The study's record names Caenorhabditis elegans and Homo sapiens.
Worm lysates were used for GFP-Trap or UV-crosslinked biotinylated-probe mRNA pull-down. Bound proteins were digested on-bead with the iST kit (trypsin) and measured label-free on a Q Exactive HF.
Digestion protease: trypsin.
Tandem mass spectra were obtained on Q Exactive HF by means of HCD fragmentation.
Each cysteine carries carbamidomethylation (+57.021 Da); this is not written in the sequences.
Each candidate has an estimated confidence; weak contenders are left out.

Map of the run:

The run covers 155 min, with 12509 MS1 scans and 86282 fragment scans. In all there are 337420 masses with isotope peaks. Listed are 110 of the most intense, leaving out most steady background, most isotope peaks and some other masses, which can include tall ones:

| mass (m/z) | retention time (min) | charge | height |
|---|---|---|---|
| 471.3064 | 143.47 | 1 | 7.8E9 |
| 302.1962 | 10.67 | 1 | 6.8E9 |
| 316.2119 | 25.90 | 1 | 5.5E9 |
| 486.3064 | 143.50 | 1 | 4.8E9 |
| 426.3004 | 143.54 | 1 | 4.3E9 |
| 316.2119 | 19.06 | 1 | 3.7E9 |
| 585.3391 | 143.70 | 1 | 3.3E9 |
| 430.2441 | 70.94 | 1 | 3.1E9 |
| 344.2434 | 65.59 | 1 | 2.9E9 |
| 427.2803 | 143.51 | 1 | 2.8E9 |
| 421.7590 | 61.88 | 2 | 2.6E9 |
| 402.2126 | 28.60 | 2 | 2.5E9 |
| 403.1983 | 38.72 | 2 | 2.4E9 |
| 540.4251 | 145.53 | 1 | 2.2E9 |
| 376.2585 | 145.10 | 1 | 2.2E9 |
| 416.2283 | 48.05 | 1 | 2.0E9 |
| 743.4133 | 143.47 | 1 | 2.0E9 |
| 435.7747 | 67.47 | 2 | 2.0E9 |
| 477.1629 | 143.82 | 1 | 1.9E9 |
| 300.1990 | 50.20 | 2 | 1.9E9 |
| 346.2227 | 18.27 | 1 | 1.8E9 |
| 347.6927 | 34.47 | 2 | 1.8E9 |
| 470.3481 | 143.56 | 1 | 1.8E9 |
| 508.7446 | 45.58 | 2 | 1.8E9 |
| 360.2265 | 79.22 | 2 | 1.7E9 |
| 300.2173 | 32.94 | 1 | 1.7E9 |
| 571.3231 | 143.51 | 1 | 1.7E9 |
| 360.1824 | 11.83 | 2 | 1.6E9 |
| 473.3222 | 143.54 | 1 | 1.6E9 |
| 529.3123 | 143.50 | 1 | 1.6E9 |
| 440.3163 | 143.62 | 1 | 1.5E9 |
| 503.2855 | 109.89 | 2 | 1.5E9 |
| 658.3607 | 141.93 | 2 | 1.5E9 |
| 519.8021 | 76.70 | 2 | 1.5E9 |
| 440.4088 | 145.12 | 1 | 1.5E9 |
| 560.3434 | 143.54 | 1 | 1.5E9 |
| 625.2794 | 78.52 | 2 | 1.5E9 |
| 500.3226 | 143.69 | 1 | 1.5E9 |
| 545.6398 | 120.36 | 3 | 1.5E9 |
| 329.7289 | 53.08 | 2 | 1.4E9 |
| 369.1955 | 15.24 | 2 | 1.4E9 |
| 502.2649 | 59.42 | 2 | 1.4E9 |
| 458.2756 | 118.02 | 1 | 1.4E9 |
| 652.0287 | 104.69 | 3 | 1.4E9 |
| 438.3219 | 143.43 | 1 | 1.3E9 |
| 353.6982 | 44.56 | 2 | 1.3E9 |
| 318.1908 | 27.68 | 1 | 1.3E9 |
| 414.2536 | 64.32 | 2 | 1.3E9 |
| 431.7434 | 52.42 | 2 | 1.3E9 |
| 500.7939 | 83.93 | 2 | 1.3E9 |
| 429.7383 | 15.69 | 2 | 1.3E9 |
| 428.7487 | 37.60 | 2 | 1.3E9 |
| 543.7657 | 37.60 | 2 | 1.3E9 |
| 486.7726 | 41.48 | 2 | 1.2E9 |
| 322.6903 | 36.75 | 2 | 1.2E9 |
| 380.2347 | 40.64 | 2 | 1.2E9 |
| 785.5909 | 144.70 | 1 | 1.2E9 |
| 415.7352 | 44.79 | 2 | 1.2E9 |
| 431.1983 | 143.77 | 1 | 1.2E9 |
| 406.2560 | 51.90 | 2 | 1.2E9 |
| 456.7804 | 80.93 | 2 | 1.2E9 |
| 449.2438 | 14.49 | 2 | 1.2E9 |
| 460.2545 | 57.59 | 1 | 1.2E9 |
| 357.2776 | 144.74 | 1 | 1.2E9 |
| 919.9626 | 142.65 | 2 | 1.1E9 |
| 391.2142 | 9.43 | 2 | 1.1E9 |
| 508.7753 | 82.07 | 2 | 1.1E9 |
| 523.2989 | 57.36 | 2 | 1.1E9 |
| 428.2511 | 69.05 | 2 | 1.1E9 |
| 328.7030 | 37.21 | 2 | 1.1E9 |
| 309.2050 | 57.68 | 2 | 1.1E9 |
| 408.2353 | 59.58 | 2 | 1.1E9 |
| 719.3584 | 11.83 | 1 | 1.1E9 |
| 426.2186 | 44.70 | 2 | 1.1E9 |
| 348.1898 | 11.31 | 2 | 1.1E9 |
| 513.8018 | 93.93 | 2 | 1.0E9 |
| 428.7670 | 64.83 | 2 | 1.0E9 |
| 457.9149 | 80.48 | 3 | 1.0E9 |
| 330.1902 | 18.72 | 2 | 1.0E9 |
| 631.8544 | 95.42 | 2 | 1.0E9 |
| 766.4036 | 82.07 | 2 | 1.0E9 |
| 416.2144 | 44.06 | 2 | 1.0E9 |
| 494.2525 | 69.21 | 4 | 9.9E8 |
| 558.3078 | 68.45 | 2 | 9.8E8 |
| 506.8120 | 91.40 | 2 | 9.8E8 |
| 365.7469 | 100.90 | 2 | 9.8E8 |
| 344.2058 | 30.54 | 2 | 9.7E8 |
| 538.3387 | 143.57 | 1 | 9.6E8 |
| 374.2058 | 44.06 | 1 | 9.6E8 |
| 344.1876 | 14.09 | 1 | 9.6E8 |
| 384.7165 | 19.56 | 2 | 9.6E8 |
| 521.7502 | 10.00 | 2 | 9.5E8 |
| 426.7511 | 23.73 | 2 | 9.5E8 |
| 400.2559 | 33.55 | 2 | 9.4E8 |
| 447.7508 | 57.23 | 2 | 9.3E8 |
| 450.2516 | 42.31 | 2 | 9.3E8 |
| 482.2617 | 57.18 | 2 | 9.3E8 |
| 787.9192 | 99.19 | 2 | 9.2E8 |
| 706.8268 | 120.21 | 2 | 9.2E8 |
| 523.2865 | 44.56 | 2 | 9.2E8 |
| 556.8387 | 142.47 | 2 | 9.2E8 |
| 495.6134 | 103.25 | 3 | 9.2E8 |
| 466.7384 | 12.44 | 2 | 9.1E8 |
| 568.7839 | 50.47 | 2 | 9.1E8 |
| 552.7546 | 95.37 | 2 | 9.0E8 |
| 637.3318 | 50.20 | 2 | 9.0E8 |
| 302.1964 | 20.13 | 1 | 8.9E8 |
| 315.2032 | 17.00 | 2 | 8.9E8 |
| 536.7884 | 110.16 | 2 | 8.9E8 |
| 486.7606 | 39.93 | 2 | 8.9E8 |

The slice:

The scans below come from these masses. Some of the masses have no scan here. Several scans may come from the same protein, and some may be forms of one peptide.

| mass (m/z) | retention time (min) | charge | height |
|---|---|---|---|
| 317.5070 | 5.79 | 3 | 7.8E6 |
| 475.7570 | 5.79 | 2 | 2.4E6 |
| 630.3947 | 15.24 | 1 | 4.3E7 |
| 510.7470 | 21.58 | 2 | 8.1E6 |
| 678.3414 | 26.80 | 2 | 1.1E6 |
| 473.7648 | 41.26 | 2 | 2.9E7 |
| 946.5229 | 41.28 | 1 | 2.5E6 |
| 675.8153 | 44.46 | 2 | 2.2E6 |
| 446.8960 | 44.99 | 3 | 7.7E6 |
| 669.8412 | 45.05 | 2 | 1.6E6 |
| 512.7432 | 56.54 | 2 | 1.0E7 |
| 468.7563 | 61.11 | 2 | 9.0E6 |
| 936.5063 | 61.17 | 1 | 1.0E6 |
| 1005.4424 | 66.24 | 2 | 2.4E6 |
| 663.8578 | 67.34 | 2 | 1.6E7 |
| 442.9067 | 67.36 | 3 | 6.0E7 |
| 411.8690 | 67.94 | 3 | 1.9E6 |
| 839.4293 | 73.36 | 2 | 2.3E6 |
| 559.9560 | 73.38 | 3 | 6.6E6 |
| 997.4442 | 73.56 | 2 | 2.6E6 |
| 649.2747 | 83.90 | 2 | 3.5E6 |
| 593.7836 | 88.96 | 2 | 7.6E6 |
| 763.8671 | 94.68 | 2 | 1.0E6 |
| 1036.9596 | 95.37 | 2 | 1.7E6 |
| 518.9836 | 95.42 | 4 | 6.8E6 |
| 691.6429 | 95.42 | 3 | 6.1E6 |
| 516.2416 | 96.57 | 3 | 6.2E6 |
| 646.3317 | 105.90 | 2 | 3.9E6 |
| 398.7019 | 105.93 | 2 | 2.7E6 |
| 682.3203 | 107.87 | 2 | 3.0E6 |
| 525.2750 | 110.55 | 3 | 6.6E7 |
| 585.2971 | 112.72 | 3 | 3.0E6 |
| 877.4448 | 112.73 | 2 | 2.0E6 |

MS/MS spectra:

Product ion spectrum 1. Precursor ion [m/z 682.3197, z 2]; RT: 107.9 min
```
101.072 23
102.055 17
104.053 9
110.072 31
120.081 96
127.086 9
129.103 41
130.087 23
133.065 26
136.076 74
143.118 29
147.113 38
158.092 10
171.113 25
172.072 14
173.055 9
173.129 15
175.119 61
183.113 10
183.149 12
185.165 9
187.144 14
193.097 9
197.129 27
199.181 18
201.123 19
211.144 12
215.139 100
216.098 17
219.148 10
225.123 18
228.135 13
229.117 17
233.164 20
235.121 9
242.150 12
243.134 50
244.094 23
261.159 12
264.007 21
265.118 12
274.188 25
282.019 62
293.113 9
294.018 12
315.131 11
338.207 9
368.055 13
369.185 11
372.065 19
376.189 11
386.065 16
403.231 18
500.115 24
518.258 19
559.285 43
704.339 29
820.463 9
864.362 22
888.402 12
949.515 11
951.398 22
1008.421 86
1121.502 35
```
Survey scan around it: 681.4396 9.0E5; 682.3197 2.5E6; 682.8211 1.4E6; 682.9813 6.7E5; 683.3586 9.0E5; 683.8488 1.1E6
Interpretation: ELLGSCWDEVR (secure, 99%)
From: Proteasome activator complex subunit 4 (C14C10.5, Q17971)
Fragment matches: y1 = 175.12 | y2 = 274.19 | y3 = 403.23 | y4 = 518.26 | y5 = 704.34 | y6 = 864.36 | y7 = 951.40 | y8 = 1008.42 | y9 = 1121.50 | b2 = 243.13 | y1-NH3 = 158.09 | b2-H2O = 225.12 | b3-H2O = 338.21 | a1 = 102.06 | a2 = 215.14

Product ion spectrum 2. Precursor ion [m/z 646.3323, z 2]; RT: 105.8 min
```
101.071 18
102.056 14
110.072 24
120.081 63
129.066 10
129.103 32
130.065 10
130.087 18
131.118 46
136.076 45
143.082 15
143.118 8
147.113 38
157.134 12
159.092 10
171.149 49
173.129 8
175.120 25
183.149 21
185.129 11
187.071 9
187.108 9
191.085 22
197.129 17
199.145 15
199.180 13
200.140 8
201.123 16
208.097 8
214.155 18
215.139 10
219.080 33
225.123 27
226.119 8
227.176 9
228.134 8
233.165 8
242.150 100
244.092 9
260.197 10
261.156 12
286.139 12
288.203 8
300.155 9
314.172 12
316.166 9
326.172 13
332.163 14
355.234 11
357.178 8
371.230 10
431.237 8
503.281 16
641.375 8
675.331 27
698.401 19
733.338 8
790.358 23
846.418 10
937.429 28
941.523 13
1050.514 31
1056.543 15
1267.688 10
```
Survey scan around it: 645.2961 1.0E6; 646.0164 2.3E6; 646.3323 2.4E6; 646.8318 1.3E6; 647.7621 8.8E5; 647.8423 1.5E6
Interpretation: IQLFDGDDQLK (secure, 99%)
From: Tubulin-specific chaperone B (tbcb-1, Q20728)
Fragment matches: y1 = 147.11 | y2 = 260.20 | y4 = 503.28 | y6 = 675.33 | y7 = 790.36 | y8 = 937.43 | y9 = 1050.51 | b2 = 242.15 | b3 = 355.23 | y1-H2O = 129.10 | y1-NH3 = 130.09 | y3-NH3 = 371.23 | b2-NH3 = 225.12 | a2 = 214.16 | internal-DQL = 357.18 | imm Q = 101.07 | imm F = 120.08

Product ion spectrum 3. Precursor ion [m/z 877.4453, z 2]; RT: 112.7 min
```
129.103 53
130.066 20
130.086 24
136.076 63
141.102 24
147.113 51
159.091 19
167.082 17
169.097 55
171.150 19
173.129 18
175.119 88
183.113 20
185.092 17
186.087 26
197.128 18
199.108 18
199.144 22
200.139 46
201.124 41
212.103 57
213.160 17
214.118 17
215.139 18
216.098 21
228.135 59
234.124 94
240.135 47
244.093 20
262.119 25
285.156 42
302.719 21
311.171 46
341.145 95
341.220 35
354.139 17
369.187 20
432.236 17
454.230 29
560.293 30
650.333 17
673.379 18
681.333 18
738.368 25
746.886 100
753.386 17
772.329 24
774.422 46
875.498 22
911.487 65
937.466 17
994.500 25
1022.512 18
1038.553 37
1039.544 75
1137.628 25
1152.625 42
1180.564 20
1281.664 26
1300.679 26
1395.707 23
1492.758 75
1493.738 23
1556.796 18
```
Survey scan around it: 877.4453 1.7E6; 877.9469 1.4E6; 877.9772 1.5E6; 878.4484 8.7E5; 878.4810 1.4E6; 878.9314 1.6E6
Interpretation: NFPNEIQHTIQWAR (secure, 99%)
From: E1 ubiquitin-activating enzyme (uba-1, Q27481)
Fragment matches: y1 = 175.12 | y3 = 432.24 | y4 = 560.29 | y5 = 673.38 | y6 = 774.42 | y7 = 911.49 | y8 = 1039.54 | y9 = 1152.63 | y10 = 1281.66 | y11 = 1395.71 | y12 = 1492.76 | y12^2+ = 746.89 | b2 = 262.12 | y8-NH3 = 1022.51 | y12-NH3^2+ = 738.37 | a2 = 234.12 | internal-PNE = 341.15 | internal-PNEI = 454.23 | imm W = 159.09

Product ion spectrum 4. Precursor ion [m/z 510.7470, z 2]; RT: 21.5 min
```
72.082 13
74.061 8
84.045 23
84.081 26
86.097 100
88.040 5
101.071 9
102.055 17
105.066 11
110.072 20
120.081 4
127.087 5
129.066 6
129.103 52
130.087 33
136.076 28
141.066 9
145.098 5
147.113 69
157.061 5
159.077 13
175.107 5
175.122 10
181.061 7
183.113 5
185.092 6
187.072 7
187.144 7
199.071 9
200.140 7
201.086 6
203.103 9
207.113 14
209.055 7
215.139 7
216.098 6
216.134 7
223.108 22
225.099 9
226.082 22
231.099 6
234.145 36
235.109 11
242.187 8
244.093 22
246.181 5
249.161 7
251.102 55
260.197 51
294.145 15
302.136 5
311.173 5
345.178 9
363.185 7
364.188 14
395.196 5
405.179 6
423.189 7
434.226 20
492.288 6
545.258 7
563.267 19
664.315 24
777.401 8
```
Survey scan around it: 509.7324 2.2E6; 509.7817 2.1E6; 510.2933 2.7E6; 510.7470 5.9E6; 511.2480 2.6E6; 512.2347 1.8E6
Interpretation: ENLTEAESK (secure, 99%)
From: Probable N-acetylgalactosaminyltransferase 8 (gly-8, O45293)
Fragment matches: y1 = 147.11 | y2 = 234.15 | y3 = 363.19 | y4 = 434.23 | y5 = 563.27 | y6 = 664.32 | y7 = 777.40 | b2 = 244.09 | y1-H2O = 129.10 | y1-NH3 = 130.09 | y2-H2O = 216.13 | y3-H2O = 345.18 | y5-H2O = 545.26 | b2-H2O = 226.08 | a1 = 102.06 | a2 = 216.10 | internal-LT-CO = 187.14 | internal-EA = 201.09 | internal-TE-CO = 203.10 | internal-LT = 215.14 | internal-TE = 231.10 | internal-TEA = 302.14 | imm T = 74.06 | imm E-H2O = 84.05 | imm K-NH3 = 84.08 | imm L/I = 86.10

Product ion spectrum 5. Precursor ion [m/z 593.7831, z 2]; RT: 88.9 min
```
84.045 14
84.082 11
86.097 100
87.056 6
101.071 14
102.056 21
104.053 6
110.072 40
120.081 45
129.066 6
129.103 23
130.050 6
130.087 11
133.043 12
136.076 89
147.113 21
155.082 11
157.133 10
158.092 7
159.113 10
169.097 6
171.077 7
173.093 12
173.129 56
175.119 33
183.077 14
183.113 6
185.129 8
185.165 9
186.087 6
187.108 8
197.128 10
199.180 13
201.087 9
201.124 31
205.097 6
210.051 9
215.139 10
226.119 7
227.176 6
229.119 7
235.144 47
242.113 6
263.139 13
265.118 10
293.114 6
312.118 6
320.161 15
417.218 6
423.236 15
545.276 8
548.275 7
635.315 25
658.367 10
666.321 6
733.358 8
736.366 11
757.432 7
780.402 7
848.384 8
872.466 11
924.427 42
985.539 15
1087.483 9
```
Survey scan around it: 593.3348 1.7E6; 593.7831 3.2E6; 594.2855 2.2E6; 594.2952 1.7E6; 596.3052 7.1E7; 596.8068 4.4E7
Interpretation: VYGMTPDFTR (secure, 99%)
From: Peptidase M20 dimerisation domain-containing protein (CELE_Y71H2AM.11, Q9BL46)
Fragment matches: y1 = 175.12 | y3 = 423.24 | y5 = 635.32 | y6 = 736.37 | y8 = 924.43 | y9 = 1087.48 | b2 = 263.14 | b3 = 320.16 | y1-NH3 = 158.09 | a2 = 235.14 | imm M = 104.05 | imm F = 120.08 | imm Y = 136.08

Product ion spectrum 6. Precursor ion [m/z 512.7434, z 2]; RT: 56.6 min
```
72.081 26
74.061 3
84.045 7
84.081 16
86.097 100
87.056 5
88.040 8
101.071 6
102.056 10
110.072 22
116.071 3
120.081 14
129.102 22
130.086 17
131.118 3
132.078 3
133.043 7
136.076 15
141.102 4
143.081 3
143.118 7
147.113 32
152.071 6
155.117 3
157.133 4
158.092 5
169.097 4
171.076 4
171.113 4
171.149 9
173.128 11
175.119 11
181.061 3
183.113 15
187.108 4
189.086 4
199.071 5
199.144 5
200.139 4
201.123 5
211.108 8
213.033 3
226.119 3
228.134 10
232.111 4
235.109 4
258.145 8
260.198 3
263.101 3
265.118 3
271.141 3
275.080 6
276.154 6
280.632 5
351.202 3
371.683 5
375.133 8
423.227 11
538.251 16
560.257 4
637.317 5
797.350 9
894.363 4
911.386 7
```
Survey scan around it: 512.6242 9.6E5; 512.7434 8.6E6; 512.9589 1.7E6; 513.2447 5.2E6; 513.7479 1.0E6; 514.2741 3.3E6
Interpretation: LNCVDFEK (secure, 99%)
From: E1 ubiquitin-activating enzyme (uba-1, Q27481)
Fragment matches: y1 = 147.11 | y2 = 276.15 | y3 = 423.23 | y4 = 538.25 | y5 = 637.32 | y6 = 797.35 | y7 = 911.39 | b2 = 228.13 | y1-H2O = 129.10 | y1-NH3 = 130.09 | y2-H2O = 258.15 | y7-NH3 = 894.36 | b2-NH3 = 211.11 | a2 = 200.14 | internal-DF-CO = 235.11 | internal-DF = 263.10 | internal-NC = 275.08 | internal-CVD = 375.13 | imm V = 72.08 | imm E-H2O = 84.05 | imm K-NH3 = 84.08 | imm L/I = 86.10 | imm N = 87.06 | imm D = 88.04 | imm E = 102.06 | imm F = 120.08 | imm C(cam) = 133.04

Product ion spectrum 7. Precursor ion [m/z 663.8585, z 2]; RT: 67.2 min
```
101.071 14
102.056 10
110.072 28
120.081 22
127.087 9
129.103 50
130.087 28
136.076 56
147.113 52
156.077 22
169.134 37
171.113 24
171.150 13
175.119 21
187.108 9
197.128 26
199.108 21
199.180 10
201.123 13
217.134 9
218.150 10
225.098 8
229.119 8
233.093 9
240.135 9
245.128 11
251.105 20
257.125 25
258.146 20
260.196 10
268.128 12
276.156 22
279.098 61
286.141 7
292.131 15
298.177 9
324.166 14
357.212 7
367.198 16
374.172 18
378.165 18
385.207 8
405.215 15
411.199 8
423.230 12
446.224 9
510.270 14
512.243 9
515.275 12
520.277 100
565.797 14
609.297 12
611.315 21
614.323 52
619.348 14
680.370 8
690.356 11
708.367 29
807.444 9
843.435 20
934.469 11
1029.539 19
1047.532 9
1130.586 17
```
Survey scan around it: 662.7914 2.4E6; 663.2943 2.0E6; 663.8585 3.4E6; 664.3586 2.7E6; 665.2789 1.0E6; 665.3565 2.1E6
Interpretation: VPTSVSHVPFEK (secure, 99%)
From: E1 ubiquitin-activating enzyme (uba-1, Q27481)
Fragment matches: y1 = 147.11 | y2 = 276.16 | y3 = 423.23 | y4 = 520.28 | y5 = 619.35 | y7 = 843.44 | y9 = 1029.54 | y9^2+ = 515.28 | y10 = 1130.59 | y10^2+ = 565.80 | y11^2+ = 614.32 | b2 = 197.13 | b3 = 298.18 | b4 = 385.21 | b7 = 708.37 | b8 = 807.44 | y1-H2O = 129.10 | y1-NH3 = 130.09 | y2-H2O = 258.15 | y3-H2O = 405.22 | b4-H2O = 367.20 | b7-H2O = 690.36 | a2 = 169.13 | a4 = 357.21 | a7 = 680.37 | internal-PT-CO = 171.11 | internal-SV = 187.11 | internal-PT = 199.11 | internal-PF-CO = 217.13 | internal-SH = 225.10 | internal-PF = 245.13 | internal-PTS-H2O = 268.13 | internal-PTS = 286.14 | internal-VSH = 324.17 | internal-PFE = 374.17 | internal-SVSH = 411.20 | internal-PTSVSH = 609.30 | imm E = 102.06 | imm H = 110.07 | imm F = 120.08

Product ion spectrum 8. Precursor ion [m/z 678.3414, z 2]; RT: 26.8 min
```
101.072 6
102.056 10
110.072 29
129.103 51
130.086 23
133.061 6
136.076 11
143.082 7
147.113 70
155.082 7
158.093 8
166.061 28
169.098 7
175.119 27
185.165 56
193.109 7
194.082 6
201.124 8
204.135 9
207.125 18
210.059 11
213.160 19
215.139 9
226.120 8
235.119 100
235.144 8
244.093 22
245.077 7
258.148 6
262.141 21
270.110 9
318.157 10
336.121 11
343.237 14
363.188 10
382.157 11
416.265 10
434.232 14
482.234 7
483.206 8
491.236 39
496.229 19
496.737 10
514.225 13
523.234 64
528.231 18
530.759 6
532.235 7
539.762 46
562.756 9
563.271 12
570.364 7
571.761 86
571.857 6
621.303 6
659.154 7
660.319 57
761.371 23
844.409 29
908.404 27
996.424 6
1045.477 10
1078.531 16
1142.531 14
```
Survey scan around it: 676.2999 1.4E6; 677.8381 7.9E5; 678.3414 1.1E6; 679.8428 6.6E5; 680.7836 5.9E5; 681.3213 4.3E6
Interpretation: IVPHM(+15.99)TPEATDK via the M+1 peak (secure, 99%)
From: Peptidase M20 dimerisation domain-containing protein (CELE_Y71H2AM.11, Q9BL46)
Fragment matches: y1 = 147.11 | y2 = 262.14 | y3 = 363.19 | y4 = 434.23 | y5 = 563.27 | y6 = 660.32 | y7 = 761.37 | y8 = 908.40 | y9 = 1045.48 | y9^2+ = 523.23 | y10 = 1142.53 | y10^2+ = 571.76 | y11^2+ = 621.30 | b2 = 213.16 | y1-H2O = 129.10 | y1-NH3 = 130.09 | y8-CH4SO = 844.41 | y9-CH4SO^2+ = 491.24 | y9-H2O^2+ = 514.23 | y10-CH4SO^2+ = 539.76 | y10-H2O^2+ = 562.76 | a2 = 185.17 | internal-PH-CO = 207.13 | internal-PH = 235.12 | internal-PHM(+15.99) = 382.16 | internal-PHM(+15.99)T = 483.21 | imm E = 102.06 | imm H = 110.07

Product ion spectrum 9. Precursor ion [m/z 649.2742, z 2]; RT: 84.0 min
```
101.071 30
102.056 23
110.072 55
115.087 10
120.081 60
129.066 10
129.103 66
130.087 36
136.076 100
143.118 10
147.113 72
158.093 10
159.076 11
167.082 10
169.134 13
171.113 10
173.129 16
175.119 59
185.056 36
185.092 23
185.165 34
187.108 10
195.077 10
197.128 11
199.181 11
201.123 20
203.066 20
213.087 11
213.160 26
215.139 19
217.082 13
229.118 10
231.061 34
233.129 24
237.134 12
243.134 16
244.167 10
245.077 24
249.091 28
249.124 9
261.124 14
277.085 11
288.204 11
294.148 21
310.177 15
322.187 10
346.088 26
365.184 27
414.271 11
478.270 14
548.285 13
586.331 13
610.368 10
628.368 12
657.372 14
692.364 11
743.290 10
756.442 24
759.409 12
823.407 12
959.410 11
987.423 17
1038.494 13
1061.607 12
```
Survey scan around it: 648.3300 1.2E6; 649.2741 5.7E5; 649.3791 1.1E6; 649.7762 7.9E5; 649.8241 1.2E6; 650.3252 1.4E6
Interpretation: DDDEMDVLAM(+15.99)K (probable, 90%)
From: Uncharacterized helicase C28H8.3 (C28H8.3, Q09475)
Fragment matches: y1 = 147.11 | y2 = 294.15 | y3 = 365.18 | y4 = 478.27 | y6 = 692.36 | y7 = 823.41 | b2 = 231.06 | b3 = 346.09 | y1-H2O = 129.10 | y1-NH3 = 130.09 | y4-CH4SO = 414.27 | y6-CH4SO = 628.37 | y7-CH4SO = 759.41 | a2 = 203.07 | imm E = 102.06

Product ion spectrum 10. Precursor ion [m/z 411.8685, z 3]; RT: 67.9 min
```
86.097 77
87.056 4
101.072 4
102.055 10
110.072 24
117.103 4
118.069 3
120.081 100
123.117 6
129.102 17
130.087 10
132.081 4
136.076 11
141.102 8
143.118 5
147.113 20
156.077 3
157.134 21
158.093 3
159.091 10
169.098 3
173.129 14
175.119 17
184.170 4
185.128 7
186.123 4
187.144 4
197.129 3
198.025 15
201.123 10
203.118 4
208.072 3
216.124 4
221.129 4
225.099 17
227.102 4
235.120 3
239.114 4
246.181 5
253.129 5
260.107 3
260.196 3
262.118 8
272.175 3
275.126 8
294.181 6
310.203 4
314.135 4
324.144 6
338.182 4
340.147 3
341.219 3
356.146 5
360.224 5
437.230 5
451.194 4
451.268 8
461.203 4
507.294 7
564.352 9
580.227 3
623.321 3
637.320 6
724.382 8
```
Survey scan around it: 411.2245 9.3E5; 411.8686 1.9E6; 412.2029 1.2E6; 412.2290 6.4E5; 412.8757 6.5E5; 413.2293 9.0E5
Interpretation: SHPEEFFNVK (secure, 99%)
From: Activator of Hsp90 ATPase homolog 1-like protein (C18A11.1, Q18070)
Fragment matches: y1 = 147.11 | y2 = 246.18 | y3 = 360.22 | y4 = 507.29 | b2 = 225.10 | b4 = 451.19 | y1-H2O = 129.10 | y1-NH3 = 130.09 | internal-PEE = 356.15 | imm N = 87.06 | imm E = 102.06 | imm H = 110.07 | imm F = 120.08

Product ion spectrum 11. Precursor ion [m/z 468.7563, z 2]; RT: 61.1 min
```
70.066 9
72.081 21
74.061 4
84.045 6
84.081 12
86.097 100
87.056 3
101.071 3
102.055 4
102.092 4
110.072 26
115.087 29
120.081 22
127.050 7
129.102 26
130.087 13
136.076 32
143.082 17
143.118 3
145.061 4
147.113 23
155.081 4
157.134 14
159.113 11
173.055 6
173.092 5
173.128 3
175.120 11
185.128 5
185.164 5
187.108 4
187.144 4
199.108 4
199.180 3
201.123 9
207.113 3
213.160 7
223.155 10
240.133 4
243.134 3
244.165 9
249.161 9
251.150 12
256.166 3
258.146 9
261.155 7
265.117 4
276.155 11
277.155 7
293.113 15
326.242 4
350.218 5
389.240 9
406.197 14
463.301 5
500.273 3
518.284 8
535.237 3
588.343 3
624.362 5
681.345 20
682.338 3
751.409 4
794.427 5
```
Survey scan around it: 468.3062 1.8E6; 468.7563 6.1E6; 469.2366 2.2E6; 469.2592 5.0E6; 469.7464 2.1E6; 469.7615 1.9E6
Interpretation: AAIYEIEK (secure, 99%)
From: Zinc metalloproteinase nas-11 (nas-11, Q21432)
Fragment matches: y1 = 147.11 | y2 = 276.16 | y3 = 389.24 | y4 = 518.28 | y5 = 681.35 | y6 = 794.43 | b2 = 143.08 | b3 = 256.17 | y1-H2O = 129.10 | y1-NH3 = 130.09 | y2-H2O = 258.15 | y4-H2O = 500.27 | a2 = 115.09 | internal-AI-CO = 157.13 | internal-AI = 185.13 | internal-EI = 243.13 | internal-IY-CO = 249.16 | internal-YE-CO = 265.12 | internal-IY = 277.16 | internal-YE = 293.11 | internal-IYE = 406.20 | internal-YEIE = 535.24 | imm E-H2O = 84.05 | imm K-NH3 = 84.08 | imm L/I = 86.10 | imm E = 102.06 | imm Y = 136.08

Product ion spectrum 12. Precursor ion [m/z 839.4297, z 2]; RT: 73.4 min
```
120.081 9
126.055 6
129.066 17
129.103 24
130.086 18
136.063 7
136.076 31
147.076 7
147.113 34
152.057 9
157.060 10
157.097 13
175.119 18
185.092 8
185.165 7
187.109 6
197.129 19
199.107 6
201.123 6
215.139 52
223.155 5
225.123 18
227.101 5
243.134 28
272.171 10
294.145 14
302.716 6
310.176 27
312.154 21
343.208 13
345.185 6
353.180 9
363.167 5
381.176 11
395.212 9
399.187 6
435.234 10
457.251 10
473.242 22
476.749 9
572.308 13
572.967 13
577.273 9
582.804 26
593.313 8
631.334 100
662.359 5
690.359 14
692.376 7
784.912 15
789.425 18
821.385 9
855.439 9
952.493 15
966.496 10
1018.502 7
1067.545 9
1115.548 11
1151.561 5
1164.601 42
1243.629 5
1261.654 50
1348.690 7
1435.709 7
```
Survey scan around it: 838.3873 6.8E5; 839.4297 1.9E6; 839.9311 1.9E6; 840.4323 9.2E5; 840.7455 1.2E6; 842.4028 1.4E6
Interpretation: ELSSPPTGSHIVYYK (secure, 99%)
From: Zinc metalloproteinase nas-11 (nas-11, Q21432)
Fragment matches: y1 = 147.11 | y2 = 310.18 | y3 = 473.24 | y4 = 572.31 | y8 = 966.50 | y9 = 1067.55 | y10 = 1164.60 | y10^2+ = 582.80 | y11 = 1261.65 | y11^2+ = 631.33 | y12 = 1348.69 | y13 = 1435.71 | b2 = 243.13 | y1-H2O = 129.10 | y1-NH3 = 130.09 | y11-H2O = 1243.63 | b2-H2O = 225.12 | b3-H2O = 312.15 | b4-H2O = 399.19 | a2 = 215.14 | internal-SP-CO = 157.10 | internal-SP = 185.09 | internal-PT = 199.11 | internal-LS = 201.12 | internal-PPTG = 353.18 | internal-PPTGSH = 577.27 | imm Y = 136.08

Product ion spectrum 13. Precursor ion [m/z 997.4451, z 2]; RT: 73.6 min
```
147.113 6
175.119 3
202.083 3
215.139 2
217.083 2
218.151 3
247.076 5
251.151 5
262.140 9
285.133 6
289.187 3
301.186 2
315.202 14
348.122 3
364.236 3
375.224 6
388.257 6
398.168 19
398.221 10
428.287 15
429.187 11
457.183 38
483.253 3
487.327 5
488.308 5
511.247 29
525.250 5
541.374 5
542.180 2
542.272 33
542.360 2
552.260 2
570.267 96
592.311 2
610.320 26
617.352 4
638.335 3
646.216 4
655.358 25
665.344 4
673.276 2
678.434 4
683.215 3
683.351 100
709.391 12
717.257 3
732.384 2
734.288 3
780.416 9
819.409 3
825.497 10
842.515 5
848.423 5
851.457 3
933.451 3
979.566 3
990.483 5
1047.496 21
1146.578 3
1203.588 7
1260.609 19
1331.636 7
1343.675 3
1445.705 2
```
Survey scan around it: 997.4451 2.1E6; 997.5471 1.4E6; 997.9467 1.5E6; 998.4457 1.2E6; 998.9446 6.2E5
Interpretation: MDTSNNAGGVGGNSDELLDK (secure, 99%)
From: E1 ubiquitin-activating enzyme (uba-1, Q27481)
Fragment matches: y1 = 147.11 | y2 = 262.14 | y3 = 375.22 | y4 = 488.31 | y5 = 617.35 | y6 = 732.38 | y7 = 819.41 | y8 = 933.45 | y9 = 990.48 | y10 = 1047.50 | y11 = 1146.58 | y12 = 1203.59 | y13 = 1260.61 | y14 = 1331.64 | y15 = 1445.71 | b2 = 247.08 | b3 = 348.12 | b7 = 734.29 | b6-NH3 = 646.22 | b7-NH3 = 717.26

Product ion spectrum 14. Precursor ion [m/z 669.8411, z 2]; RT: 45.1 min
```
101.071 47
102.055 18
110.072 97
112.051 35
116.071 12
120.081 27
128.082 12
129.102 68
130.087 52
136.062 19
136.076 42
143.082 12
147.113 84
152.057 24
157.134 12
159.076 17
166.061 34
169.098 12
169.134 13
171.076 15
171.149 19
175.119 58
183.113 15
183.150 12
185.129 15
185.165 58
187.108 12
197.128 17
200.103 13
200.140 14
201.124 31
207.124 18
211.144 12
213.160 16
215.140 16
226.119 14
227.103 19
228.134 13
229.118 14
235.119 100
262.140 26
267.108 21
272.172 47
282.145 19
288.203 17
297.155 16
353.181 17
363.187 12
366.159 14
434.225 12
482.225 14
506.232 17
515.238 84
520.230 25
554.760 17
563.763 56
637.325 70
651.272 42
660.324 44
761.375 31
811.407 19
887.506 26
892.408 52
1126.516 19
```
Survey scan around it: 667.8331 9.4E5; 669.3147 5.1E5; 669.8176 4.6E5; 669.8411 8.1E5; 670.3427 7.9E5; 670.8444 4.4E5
Interpretation: IVPHMTPEATDK (secure, 99%)
From: Peptidase M20 dimerisation domain-containing protein (CELE_Y71H2AM.11, Q9BL46)
Fragment matches: y1 = 147.11 | y2 = 262.14 | y3 = 363.19 | y4 = 434.23 | y6 = 660.32 | y7 = 761.38 | y8 = 892.41 | y9^2+ = 515.24 | y10 = 1126.52 | y10^2+ = 563.76 | b2 = 213.16 | y1-H2O = 129.10 | y1-NH3 = 130.09 | y9-H2O^2+ = 506.23 | y10-H2O^2+ = 554.76 | a2 = 185.17 | internal-PHM = 366.16 | imm E = 102.06 | imm H = 110.07

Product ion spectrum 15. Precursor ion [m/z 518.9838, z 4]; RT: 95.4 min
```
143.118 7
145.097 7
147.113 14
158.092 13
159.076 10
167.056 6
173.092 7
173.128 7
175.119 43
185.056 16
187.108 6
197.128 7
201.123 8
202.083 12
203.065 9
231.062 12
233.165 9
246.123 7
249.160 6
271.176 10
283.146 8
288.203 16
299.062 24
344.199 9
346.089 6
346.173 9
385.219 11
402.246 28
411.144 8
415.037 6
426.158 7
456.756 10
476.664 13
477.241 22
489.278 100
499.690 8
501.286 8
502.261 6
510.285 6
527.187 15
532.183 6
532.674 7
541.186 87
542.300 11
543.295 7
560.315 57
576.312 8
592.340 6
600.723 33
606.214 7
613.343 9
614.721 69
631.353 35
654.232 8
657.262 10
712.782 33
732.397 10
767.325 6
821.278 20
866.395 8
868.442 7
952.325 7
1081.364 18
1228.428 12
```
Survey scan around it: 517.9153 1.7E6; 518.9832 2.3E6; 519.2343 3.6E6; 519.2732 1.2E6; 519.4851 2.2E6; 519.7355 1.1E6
Interpretation: DDDSNHHMEFITAASNLR (secure, 99%)
From: E1 ubiquitin-activating enzyme (uba-1, Q27481)
Fragment matches: y1 = 175.12 | y2 = 288.20 | y3 = 402.25 | y4 = 489.28 | y5 = 560.32 | y6 = 631.35 | y7 = 732.40 | b2 = 231.06 | b3 = 346.09 | b7 = 821.28 | b7^2+ = 411.14 | b8 = 952.33 | b8^2+ = 476.66 | b9 = 1081.36 | b9^2+ = 541.19 | b10 = 1228.43 | b10^2+ = 614.72 | y1-NH3 = 158.09 | y2-NH3 = 271.18 | y3-NH3 = 385.22 | y5-H2O = 542.30 | y5-NH3 = 543.30 | y6-H2O = 613.34 | b9-H2O^2+ = 532.18 | b9-NH3^2+ = 532.67 | b12-H2O^2+ = 712.78 | a2 = 203.07 | internal-TA-CO = 145.10 | internal-AS = 159.08 | internal-TA = 173.09 | internal-SN = 202.08

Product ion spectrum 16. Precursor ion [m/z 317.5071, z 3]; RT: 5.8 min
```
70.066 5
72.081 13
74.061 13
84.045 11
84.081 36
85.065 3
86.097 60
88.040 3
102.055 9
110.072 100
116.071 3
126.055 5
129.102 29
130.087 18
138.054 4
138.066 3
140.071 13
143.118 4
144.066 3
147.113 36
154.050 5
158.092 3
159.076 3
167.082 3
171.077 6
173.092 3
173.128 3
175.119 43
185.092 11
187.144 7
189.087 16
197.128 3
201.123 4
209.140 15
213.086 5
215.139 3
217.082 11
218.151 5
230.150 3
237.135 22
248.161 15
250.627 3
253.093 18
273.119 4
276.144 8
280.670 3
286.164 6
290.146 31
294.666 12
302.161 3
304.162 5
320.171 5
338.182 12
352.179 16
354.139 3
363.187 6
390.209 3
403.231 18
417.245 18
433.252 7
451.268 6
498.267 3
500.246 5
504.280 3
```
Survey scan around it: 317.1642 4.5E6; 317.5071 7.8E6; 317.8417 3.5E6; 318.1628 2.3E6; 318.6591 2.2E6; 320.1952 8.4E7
Interpretation: HVTIHDTK (secure, 99%)
From: E1 ubiquitin-activating enzyme (uba-1, Q27481)
Fragment matches: y1 = 147.11 | y1^2+ = 74.06 | y2 = 248.16 | y3 = 363.19 | y4 = 500.25 | y4^2+ = 250.63 | b2 = 237.14 | b3 = 338.18 | b4 = 451.27 | b5^2+ = 294.67 | b6^2+ = 352.18 | y1-H2O = 129.10 | y1-NH3 = 130.09 | y2-H2O = 230.15 | y2-NH3^2+ = 116.07 | y3-H2O^2+ = 173.09 | b3-H2O = 320.17 | b4-H2O = 433.25 | a2 = 209.14 | internal-VT-CO = 173.13 | internal-TI-CO = 187.14 | internal-DT-CO = 189.09 | internal-TI-H2O = 197.13 | internal-VT = 201.12 | internal-TI = 215.14 | internal-DT = 217.08 | internal-HD = 253.09 | internal-HDT = 354.14 | imm V = 72.08 | imm K-NH3 = 84.08 | imm L/I = 86.10 | imm D = 88.04 | imm H = 110.07

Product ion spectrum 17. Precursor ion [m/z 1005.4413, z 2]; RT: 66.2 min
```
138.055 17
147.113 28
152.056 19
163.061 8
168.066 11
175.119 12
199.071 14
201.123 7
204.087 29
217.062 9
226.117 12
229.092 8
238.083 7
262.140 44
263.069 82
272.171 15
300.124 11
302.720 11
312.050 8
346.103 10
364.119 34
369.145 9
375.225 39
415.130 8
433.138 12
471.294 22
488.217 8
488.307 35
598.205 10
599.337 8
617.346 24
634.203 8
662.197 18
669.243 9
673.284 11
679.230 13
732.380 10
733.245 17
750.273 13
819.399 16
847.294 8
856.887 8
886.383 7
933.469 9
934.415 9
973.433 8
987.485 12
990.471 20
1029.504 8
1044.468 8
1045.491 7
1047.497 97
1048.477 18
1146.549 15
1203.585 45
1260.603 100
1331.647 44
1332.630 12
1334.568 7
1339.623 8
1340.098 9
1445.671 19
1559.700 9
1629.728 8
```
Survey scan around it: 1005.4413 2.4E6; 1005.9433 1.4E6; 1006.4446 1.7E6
Against scan 13, the neutral mass is about 15.99 Da heavier. Shared peaks include that scan's y6, y7, y8, y9, y10, y12, y13 and y14. Moved by the same mass: scan 13's b2 to 263.07, b3 to 364.12, b7 to 750.27.
Interpretation: M(+15.99)DTSNNAGGVGGNSDELLDK (secure, 99%)
From: E1 ubiquitin-activating enzyme (uba-1, Q27481)
Fragment matches: y1 = 147.11 | y2 = 262.14 | y3 = 375.23 | y4 = 488.31 | y5 = 617.35 | y6 = 732.38 | y7 = 819.40 | y8 = 933.47 | y9 = 990.47 | y10 = 1047.50 | y11 = 1146.55 | y12 = 1203.59 | y13 = 1260.60 | y14 = 1331.65 | y15 = 1445.67 | y16 = 1559.70 | b2 = 263.07 | b3 = 364.12 | b6 = 679.23 | b7 = 750.27 | y5-H2O = 599.34 | y9-NH3 = 973.43 | y10-H2O = 1029.50 | y17-NH3 = 1629.73 | b2-CH4SO = 199.07 | b3-H2O = 346.10 | b4-H2O = 433.14 | b6-NH3 = 662.20 | b7-NH3 = 733.25 | b9-NH3 = 847.29 | internal-NN = 229.09

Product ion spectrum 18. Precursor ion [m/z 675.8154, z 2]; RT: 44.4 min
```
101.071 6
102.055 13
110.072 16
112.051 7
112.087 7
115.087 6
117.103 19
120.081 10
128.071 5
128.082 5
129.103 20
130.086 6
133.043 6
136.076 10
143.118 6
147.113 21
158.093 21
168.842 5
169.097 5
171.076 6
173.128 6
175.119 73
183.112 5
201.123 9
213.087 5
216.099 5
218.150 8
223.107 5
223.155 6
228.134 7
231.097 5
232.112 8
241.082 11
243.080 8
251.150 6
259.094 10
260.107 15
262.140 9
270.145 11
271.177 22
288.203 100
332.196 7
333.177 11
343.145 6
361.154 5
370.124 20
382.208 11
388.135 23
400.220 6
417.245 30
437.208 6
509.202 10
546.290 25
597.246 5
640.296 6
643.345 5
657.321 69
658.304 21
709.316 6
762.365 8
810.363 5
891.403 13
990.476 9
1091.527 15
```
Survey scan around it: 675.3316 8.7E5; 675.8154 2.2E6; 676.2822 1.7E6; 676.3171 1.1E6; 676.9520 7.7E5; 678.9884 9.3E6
Interpretation: VCTVEDNSLADK (secure, 99%)
From: PDZ Domain containing (pdzd-8, A0A486WTK6)
Fragment matches: y1 = 147.11 | y2 = 262.14 | y3 = 333.18 | y7 = 762.37 | y8 = 891.40 | y9 = 990.48 | y10 = 1091.53 | b2 = 260.11 | b3 = 361.15 | y1-H2O = 129.10 | y1-NH3 = 130.09 | b3-H2O = 343.15 | a2 = 232.11 | imm E = 102.06 | imm C(cam) = 133.04

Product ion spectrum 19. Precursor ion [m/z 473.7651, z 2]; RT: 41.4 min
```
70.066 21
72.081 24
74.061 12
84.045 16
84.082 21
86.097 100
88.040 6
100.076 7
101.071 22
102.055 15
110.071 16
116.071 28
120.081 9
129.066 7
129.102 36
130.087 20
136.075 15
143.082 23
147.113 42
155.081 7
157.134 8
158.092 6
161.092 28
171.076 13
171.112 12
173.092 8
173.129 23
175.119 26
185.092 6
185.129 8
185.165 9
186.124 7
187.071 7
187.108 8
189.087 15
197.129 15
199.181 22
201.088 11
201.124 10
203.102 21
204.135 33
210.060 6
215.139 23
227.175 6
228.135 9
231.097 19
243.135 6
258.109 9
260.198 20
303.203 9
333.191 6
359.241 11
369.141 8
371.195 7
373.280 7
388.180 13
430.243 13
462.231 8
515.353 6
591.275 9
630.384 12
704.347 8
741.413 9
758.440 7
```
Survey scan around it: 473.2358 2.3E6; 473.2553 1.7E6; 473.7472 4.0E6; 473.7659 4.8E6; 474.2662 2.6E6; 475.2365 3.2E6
Interpretation: STQDAALLK (secure, 99%)
From: E1 ubiquitin-activating enzyme (uba-1, Q27481)
Fragment matches: y1 = 147.11 | y2 = 260.20 | y3 = 373.28 | y5 = 515.35 | y6 = 630.38 | y7 = 758.44 | y8^2+ = 430.24 | b2 = 189.09 | y1-H2O = 129.10 | y1-NH3 = 130.09 | y7-NH3 = 741.41 | b2-H2O = 171.08 | a2 = 161.09 | internal-DAA = 258.11 | internal-DAAL = 371.20 | imm T = 74.06 | imm Q-NH3 = 84.05 | imm K-NH3 = 84.08 | imm L/I = 86.10 | imm D = 88.04 | imm Q = 101.07

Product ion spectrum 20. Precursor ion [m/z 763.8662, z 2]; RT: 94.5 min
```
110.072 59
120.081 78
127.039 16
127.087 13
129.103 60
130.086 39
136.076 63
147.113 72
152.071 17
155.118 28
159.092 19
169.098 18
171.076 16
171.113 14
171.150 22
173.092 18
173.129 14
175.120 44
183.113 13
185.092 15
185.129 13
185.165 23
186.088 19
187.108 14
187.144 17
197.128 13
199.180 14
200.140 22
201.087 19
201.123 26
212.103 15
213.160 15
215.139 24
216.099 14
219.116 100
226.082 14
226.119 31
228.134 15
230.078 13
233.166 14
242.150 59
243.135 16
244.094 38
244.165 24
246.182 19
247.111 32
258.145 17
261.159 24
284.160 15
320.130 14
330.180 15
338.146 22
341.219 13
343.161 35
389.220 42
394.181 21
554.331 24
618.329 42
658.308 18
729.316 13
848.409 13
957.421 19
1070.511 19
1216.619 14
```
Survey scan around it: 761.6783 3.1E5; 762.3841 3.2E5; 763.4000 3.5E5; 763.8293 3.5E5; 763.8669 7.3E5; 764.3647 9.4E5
Interpretation: M(+15.99)VFGDLTEPM(+15.99)QVK (secure, 99%)
From: Probable N-acetylgalactosaminyltransferase 8 (gly-8, O45293)
Fragment matches: y1 = 147.11 | y2 = 246.18 | y5 = 618.33 | b2 = 247.11 | b3 = 394.18 | y1-H2O = 129.10 | y1-NH3 = 130.09 | y5-CH4SO = 554.33 | y11-CH4SO = 1216.62 | b2-CH4SO = 183.11 | b3-CH4SO = 330.18 | a2 = 219.12 | imm F = 120.08

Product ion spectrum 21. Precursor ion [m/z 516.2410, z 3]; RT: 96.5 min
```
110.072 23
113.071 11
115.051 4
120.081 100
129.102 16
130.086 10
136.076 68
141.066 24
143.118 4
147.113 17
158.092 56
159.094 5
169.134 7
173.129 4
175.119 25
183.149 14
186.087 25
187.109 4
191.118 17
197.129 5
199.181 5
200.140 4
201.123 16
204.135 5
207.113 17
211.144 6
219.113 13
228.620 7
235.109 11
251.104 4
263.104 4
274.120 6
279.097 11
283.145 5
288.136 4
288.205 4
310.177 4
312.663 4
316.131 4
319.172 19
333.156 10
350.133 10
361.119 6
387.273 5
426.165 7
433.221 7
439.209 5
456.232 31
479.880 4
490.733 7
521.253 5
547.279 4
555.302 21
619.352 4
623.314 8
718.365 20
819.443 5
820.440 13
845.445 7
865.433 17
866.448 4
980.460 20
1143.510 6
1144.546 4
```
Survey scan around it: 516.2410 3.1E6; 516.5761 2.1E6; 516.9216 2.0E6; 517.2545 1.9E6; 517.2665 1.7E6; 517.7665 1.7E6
Interpretation: NAFAYDFYVHGSR (secure, 99%)
From: Uncharacterized helicase C28H8.3 (C28H8.3, Q09475)
Fragment matches: y1 = 175.12 | y3 = 319.17 | y4 = 456.23 | y4^2+ = 228.62 | y5 = 555.30 | y6 = 718.37 | y7 = 865.43 | y7^2+ = 433.22 | y8 = 980.46 | y8^2+ = 490.73 | b2 = 186.09 | b3 = 333.16 | y4-NH3 = 439.21 | b3-NH3 = 316.13 | a2 = 158.09 | internal-AF-CO = 191.12 | internal-AY-CO = 207.11 | internal-AF = 219.11 | internal-AY = 235.11 | internal-YD-CO = 251.10 | internal-DF = 263.10 | internal-YD = 279.10 | internal-AYD = 350.13 | internal-YDF = 426.17 | imm H = 110.07 | imm F = 120.08 | imm Y = 136.08 | a2 13C = 159.09

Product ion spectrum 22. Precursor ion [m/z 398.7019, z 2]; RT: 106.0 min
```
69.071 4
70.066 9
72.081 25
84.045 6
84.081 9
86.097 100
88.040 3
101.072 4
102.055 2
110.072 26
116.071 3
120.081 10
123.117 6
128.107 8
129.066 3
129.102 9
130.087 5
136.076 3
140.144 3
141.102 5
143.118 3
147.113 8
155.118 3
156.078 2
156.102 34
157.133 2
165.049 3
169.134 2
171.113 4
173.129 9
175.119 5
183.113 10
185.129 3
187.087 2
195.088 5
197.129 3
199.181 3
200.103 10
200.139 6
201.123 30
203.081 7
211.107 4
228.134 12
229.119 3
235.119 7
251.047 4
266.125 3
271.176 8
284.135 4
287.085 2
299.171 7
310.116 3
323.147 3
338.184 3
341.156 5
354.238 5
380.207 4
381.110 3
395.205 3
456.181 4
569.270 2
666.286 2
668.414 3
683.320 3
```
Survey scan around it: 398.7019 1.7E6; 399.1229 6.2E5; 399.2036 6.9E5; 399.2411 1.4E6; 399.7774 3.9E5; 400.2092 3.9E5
Interpretation: LNSSGYR (outside chance, 30%); or INSSGYR (outside chance, 30%)
From: Transcription termination factor 2, mitochondrial (MTERF2, Q49AM1, Homo sapiens) (or a close relative), if the peptide is right
Fragment matches, assuming the first: y1 = 175.12 | y2 = 338.18 | y3 = 395.21 | y5 = 569.27 | y6 = 683.32 | b2 = 228.13 | y6-NH3 = 666.29 | b2-NH3 = 211.11 | a2 = 200.14 | imm L/I = 86.10 | imm Y = 136.08

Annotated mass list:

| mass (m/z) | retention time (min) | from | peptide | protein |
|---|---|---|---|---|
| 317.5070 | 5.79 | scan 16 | HVTIHDTK | uba-1 |
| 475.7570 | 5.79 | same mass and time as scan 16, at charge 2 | HVTIHDTK | uba-1 |
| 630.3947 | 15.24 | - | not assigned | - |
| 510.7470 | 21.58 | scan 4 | ENLTEAESK | gly-8 |
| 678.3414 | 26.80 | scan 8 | IVPHM(+15.99)TPEATDK via the M+1 peak | Peptidase M20 dimerisation domain-containing protein (Q9BL46) |
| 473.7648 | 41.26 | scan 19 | STQDAALLK | uba-1 |
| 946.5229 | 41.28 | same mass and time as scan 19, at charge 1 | STQDAALLK | uba-1 |
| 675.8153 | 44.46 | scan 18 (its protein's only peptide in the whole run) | VCTVEDNSLADK | pdzd-8 (rests on one peptide) |
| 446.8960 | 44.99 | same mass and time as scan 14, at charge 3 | IVPHMTPEATDK | Peptidase M20 dimerisation domain-containing protein (Q9BL46) |
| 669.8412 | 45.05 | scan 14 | IVPHMTPEATDK | Peptidase M20 dimerisation domain-containing protein (Q9BL46) |
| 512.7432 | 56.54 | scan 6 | LNCVDFEK | uba-1 |
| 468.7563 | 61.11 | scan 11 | AAIYEIEK | nas-11 |
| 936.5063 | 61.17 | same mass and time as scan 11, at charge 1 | AAIYEIEK | nas-11 |
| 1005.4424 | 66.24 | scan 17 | M(+15.99)DTSNNAGGVGGNSDELLDK | uba-1 |
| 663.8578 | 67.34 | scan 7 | VPTSVSHVPFEK | uba-1 |
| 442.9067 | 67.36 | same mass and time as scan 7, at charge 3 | VPTSVSHVPFEK | uba-1 |
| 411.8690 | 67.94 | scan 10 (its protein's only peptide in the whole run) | SHPEEFFNVK | C18A11.1 (rests on one peptide) |
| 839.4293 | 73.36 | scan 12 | ELSSPPTGSHIVYYK | nas-11 |
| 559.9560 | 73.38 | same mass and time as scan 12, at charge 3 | ELSSPPTGSHIVYYK | nas-11 |
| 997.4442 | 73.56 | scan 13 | MDTSNNAGGVGGNSDELLDK | uba-1 |
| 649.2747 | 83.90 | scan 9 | DDDEMDVLAM(+15.99)K | C28H8.3 |
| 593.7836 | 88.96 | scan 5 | VYGMTPDFTR | Peptidase M20 dimerisation domain-containing protein (Q9BL46) |
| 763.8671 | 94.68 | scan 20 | M(+15.99)VFGDLTEPM(+15.99)QVK | gly-8 |
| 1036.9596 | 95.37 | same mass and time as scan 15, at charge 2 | DDDSNHHMEFITAASNLR | uba-1 |
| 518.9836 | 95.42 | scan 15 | DDDSNHHMEFITAASNLR | uba-1 |
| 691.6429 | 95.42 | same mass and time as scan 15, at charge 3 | DDDSNHHMEFITAASNLR | uba-1 |
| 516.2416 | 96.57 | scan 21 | NAFAYDFYVHGSR | C28H8.3 |
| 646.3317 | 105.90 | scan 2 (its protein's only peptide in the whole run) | IQLFDGDDQLK | tbcb-1 (rests on one peptide) |
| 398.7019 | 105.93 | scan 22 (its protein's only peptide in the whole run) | LNSSGYR (only a guess) | MTERF2 (or a close relative), if the peptide is right (rests on one peptide) |
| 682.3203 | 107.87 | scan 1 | ELLGSCWDEVR | C14C10.5 |
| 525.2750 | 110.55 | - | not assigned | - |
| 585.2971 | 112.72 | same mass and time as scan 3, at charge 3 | NFPNEIQHTIQWAR | uba-1 |
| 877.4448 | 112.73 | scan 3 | NFPNEIQHTIQWAR | uba-1 |

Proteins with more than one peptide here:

- Scans 3, 6, 7, 13, 15, 16, 17 and 19: 7 peptides of E1 ubiquitin-activating enzyme (uba-1, Q27481). These scans cover residues 86-105, 151-158, 350-361, 404-412, 685-698 and 901-926 of its 1113 residues.
- Scans 4 and 20: 2 peptides of Probable N-acetylgalactosaminyltransferase 8 (gly-8, O45293). These scans cover residues 57-65 and 382-394 of its 421 residues.
- Scans 5, 8 and 14: 2 peptides of Peptidase M20 dimerisation domain-containing protein (CELE_Y71H2AM.11, Q9BL46). These scans cover residues 343-354 and 403-412 of its 472 residues.
- Scans 9 and 21: 2 peptides of Uncharacterized helicase C28H8.3 (C28H8.3, Q09475). These scans cover residues 1220-1230 and 1635-1647 of its 1714 residues.
- Scans 11 and 12: 2 peptides of Zinc metalloproteinase nas-11 (nas-11, Q21432). These scans cover residues 365-372 and 380-394 of its 579 residues.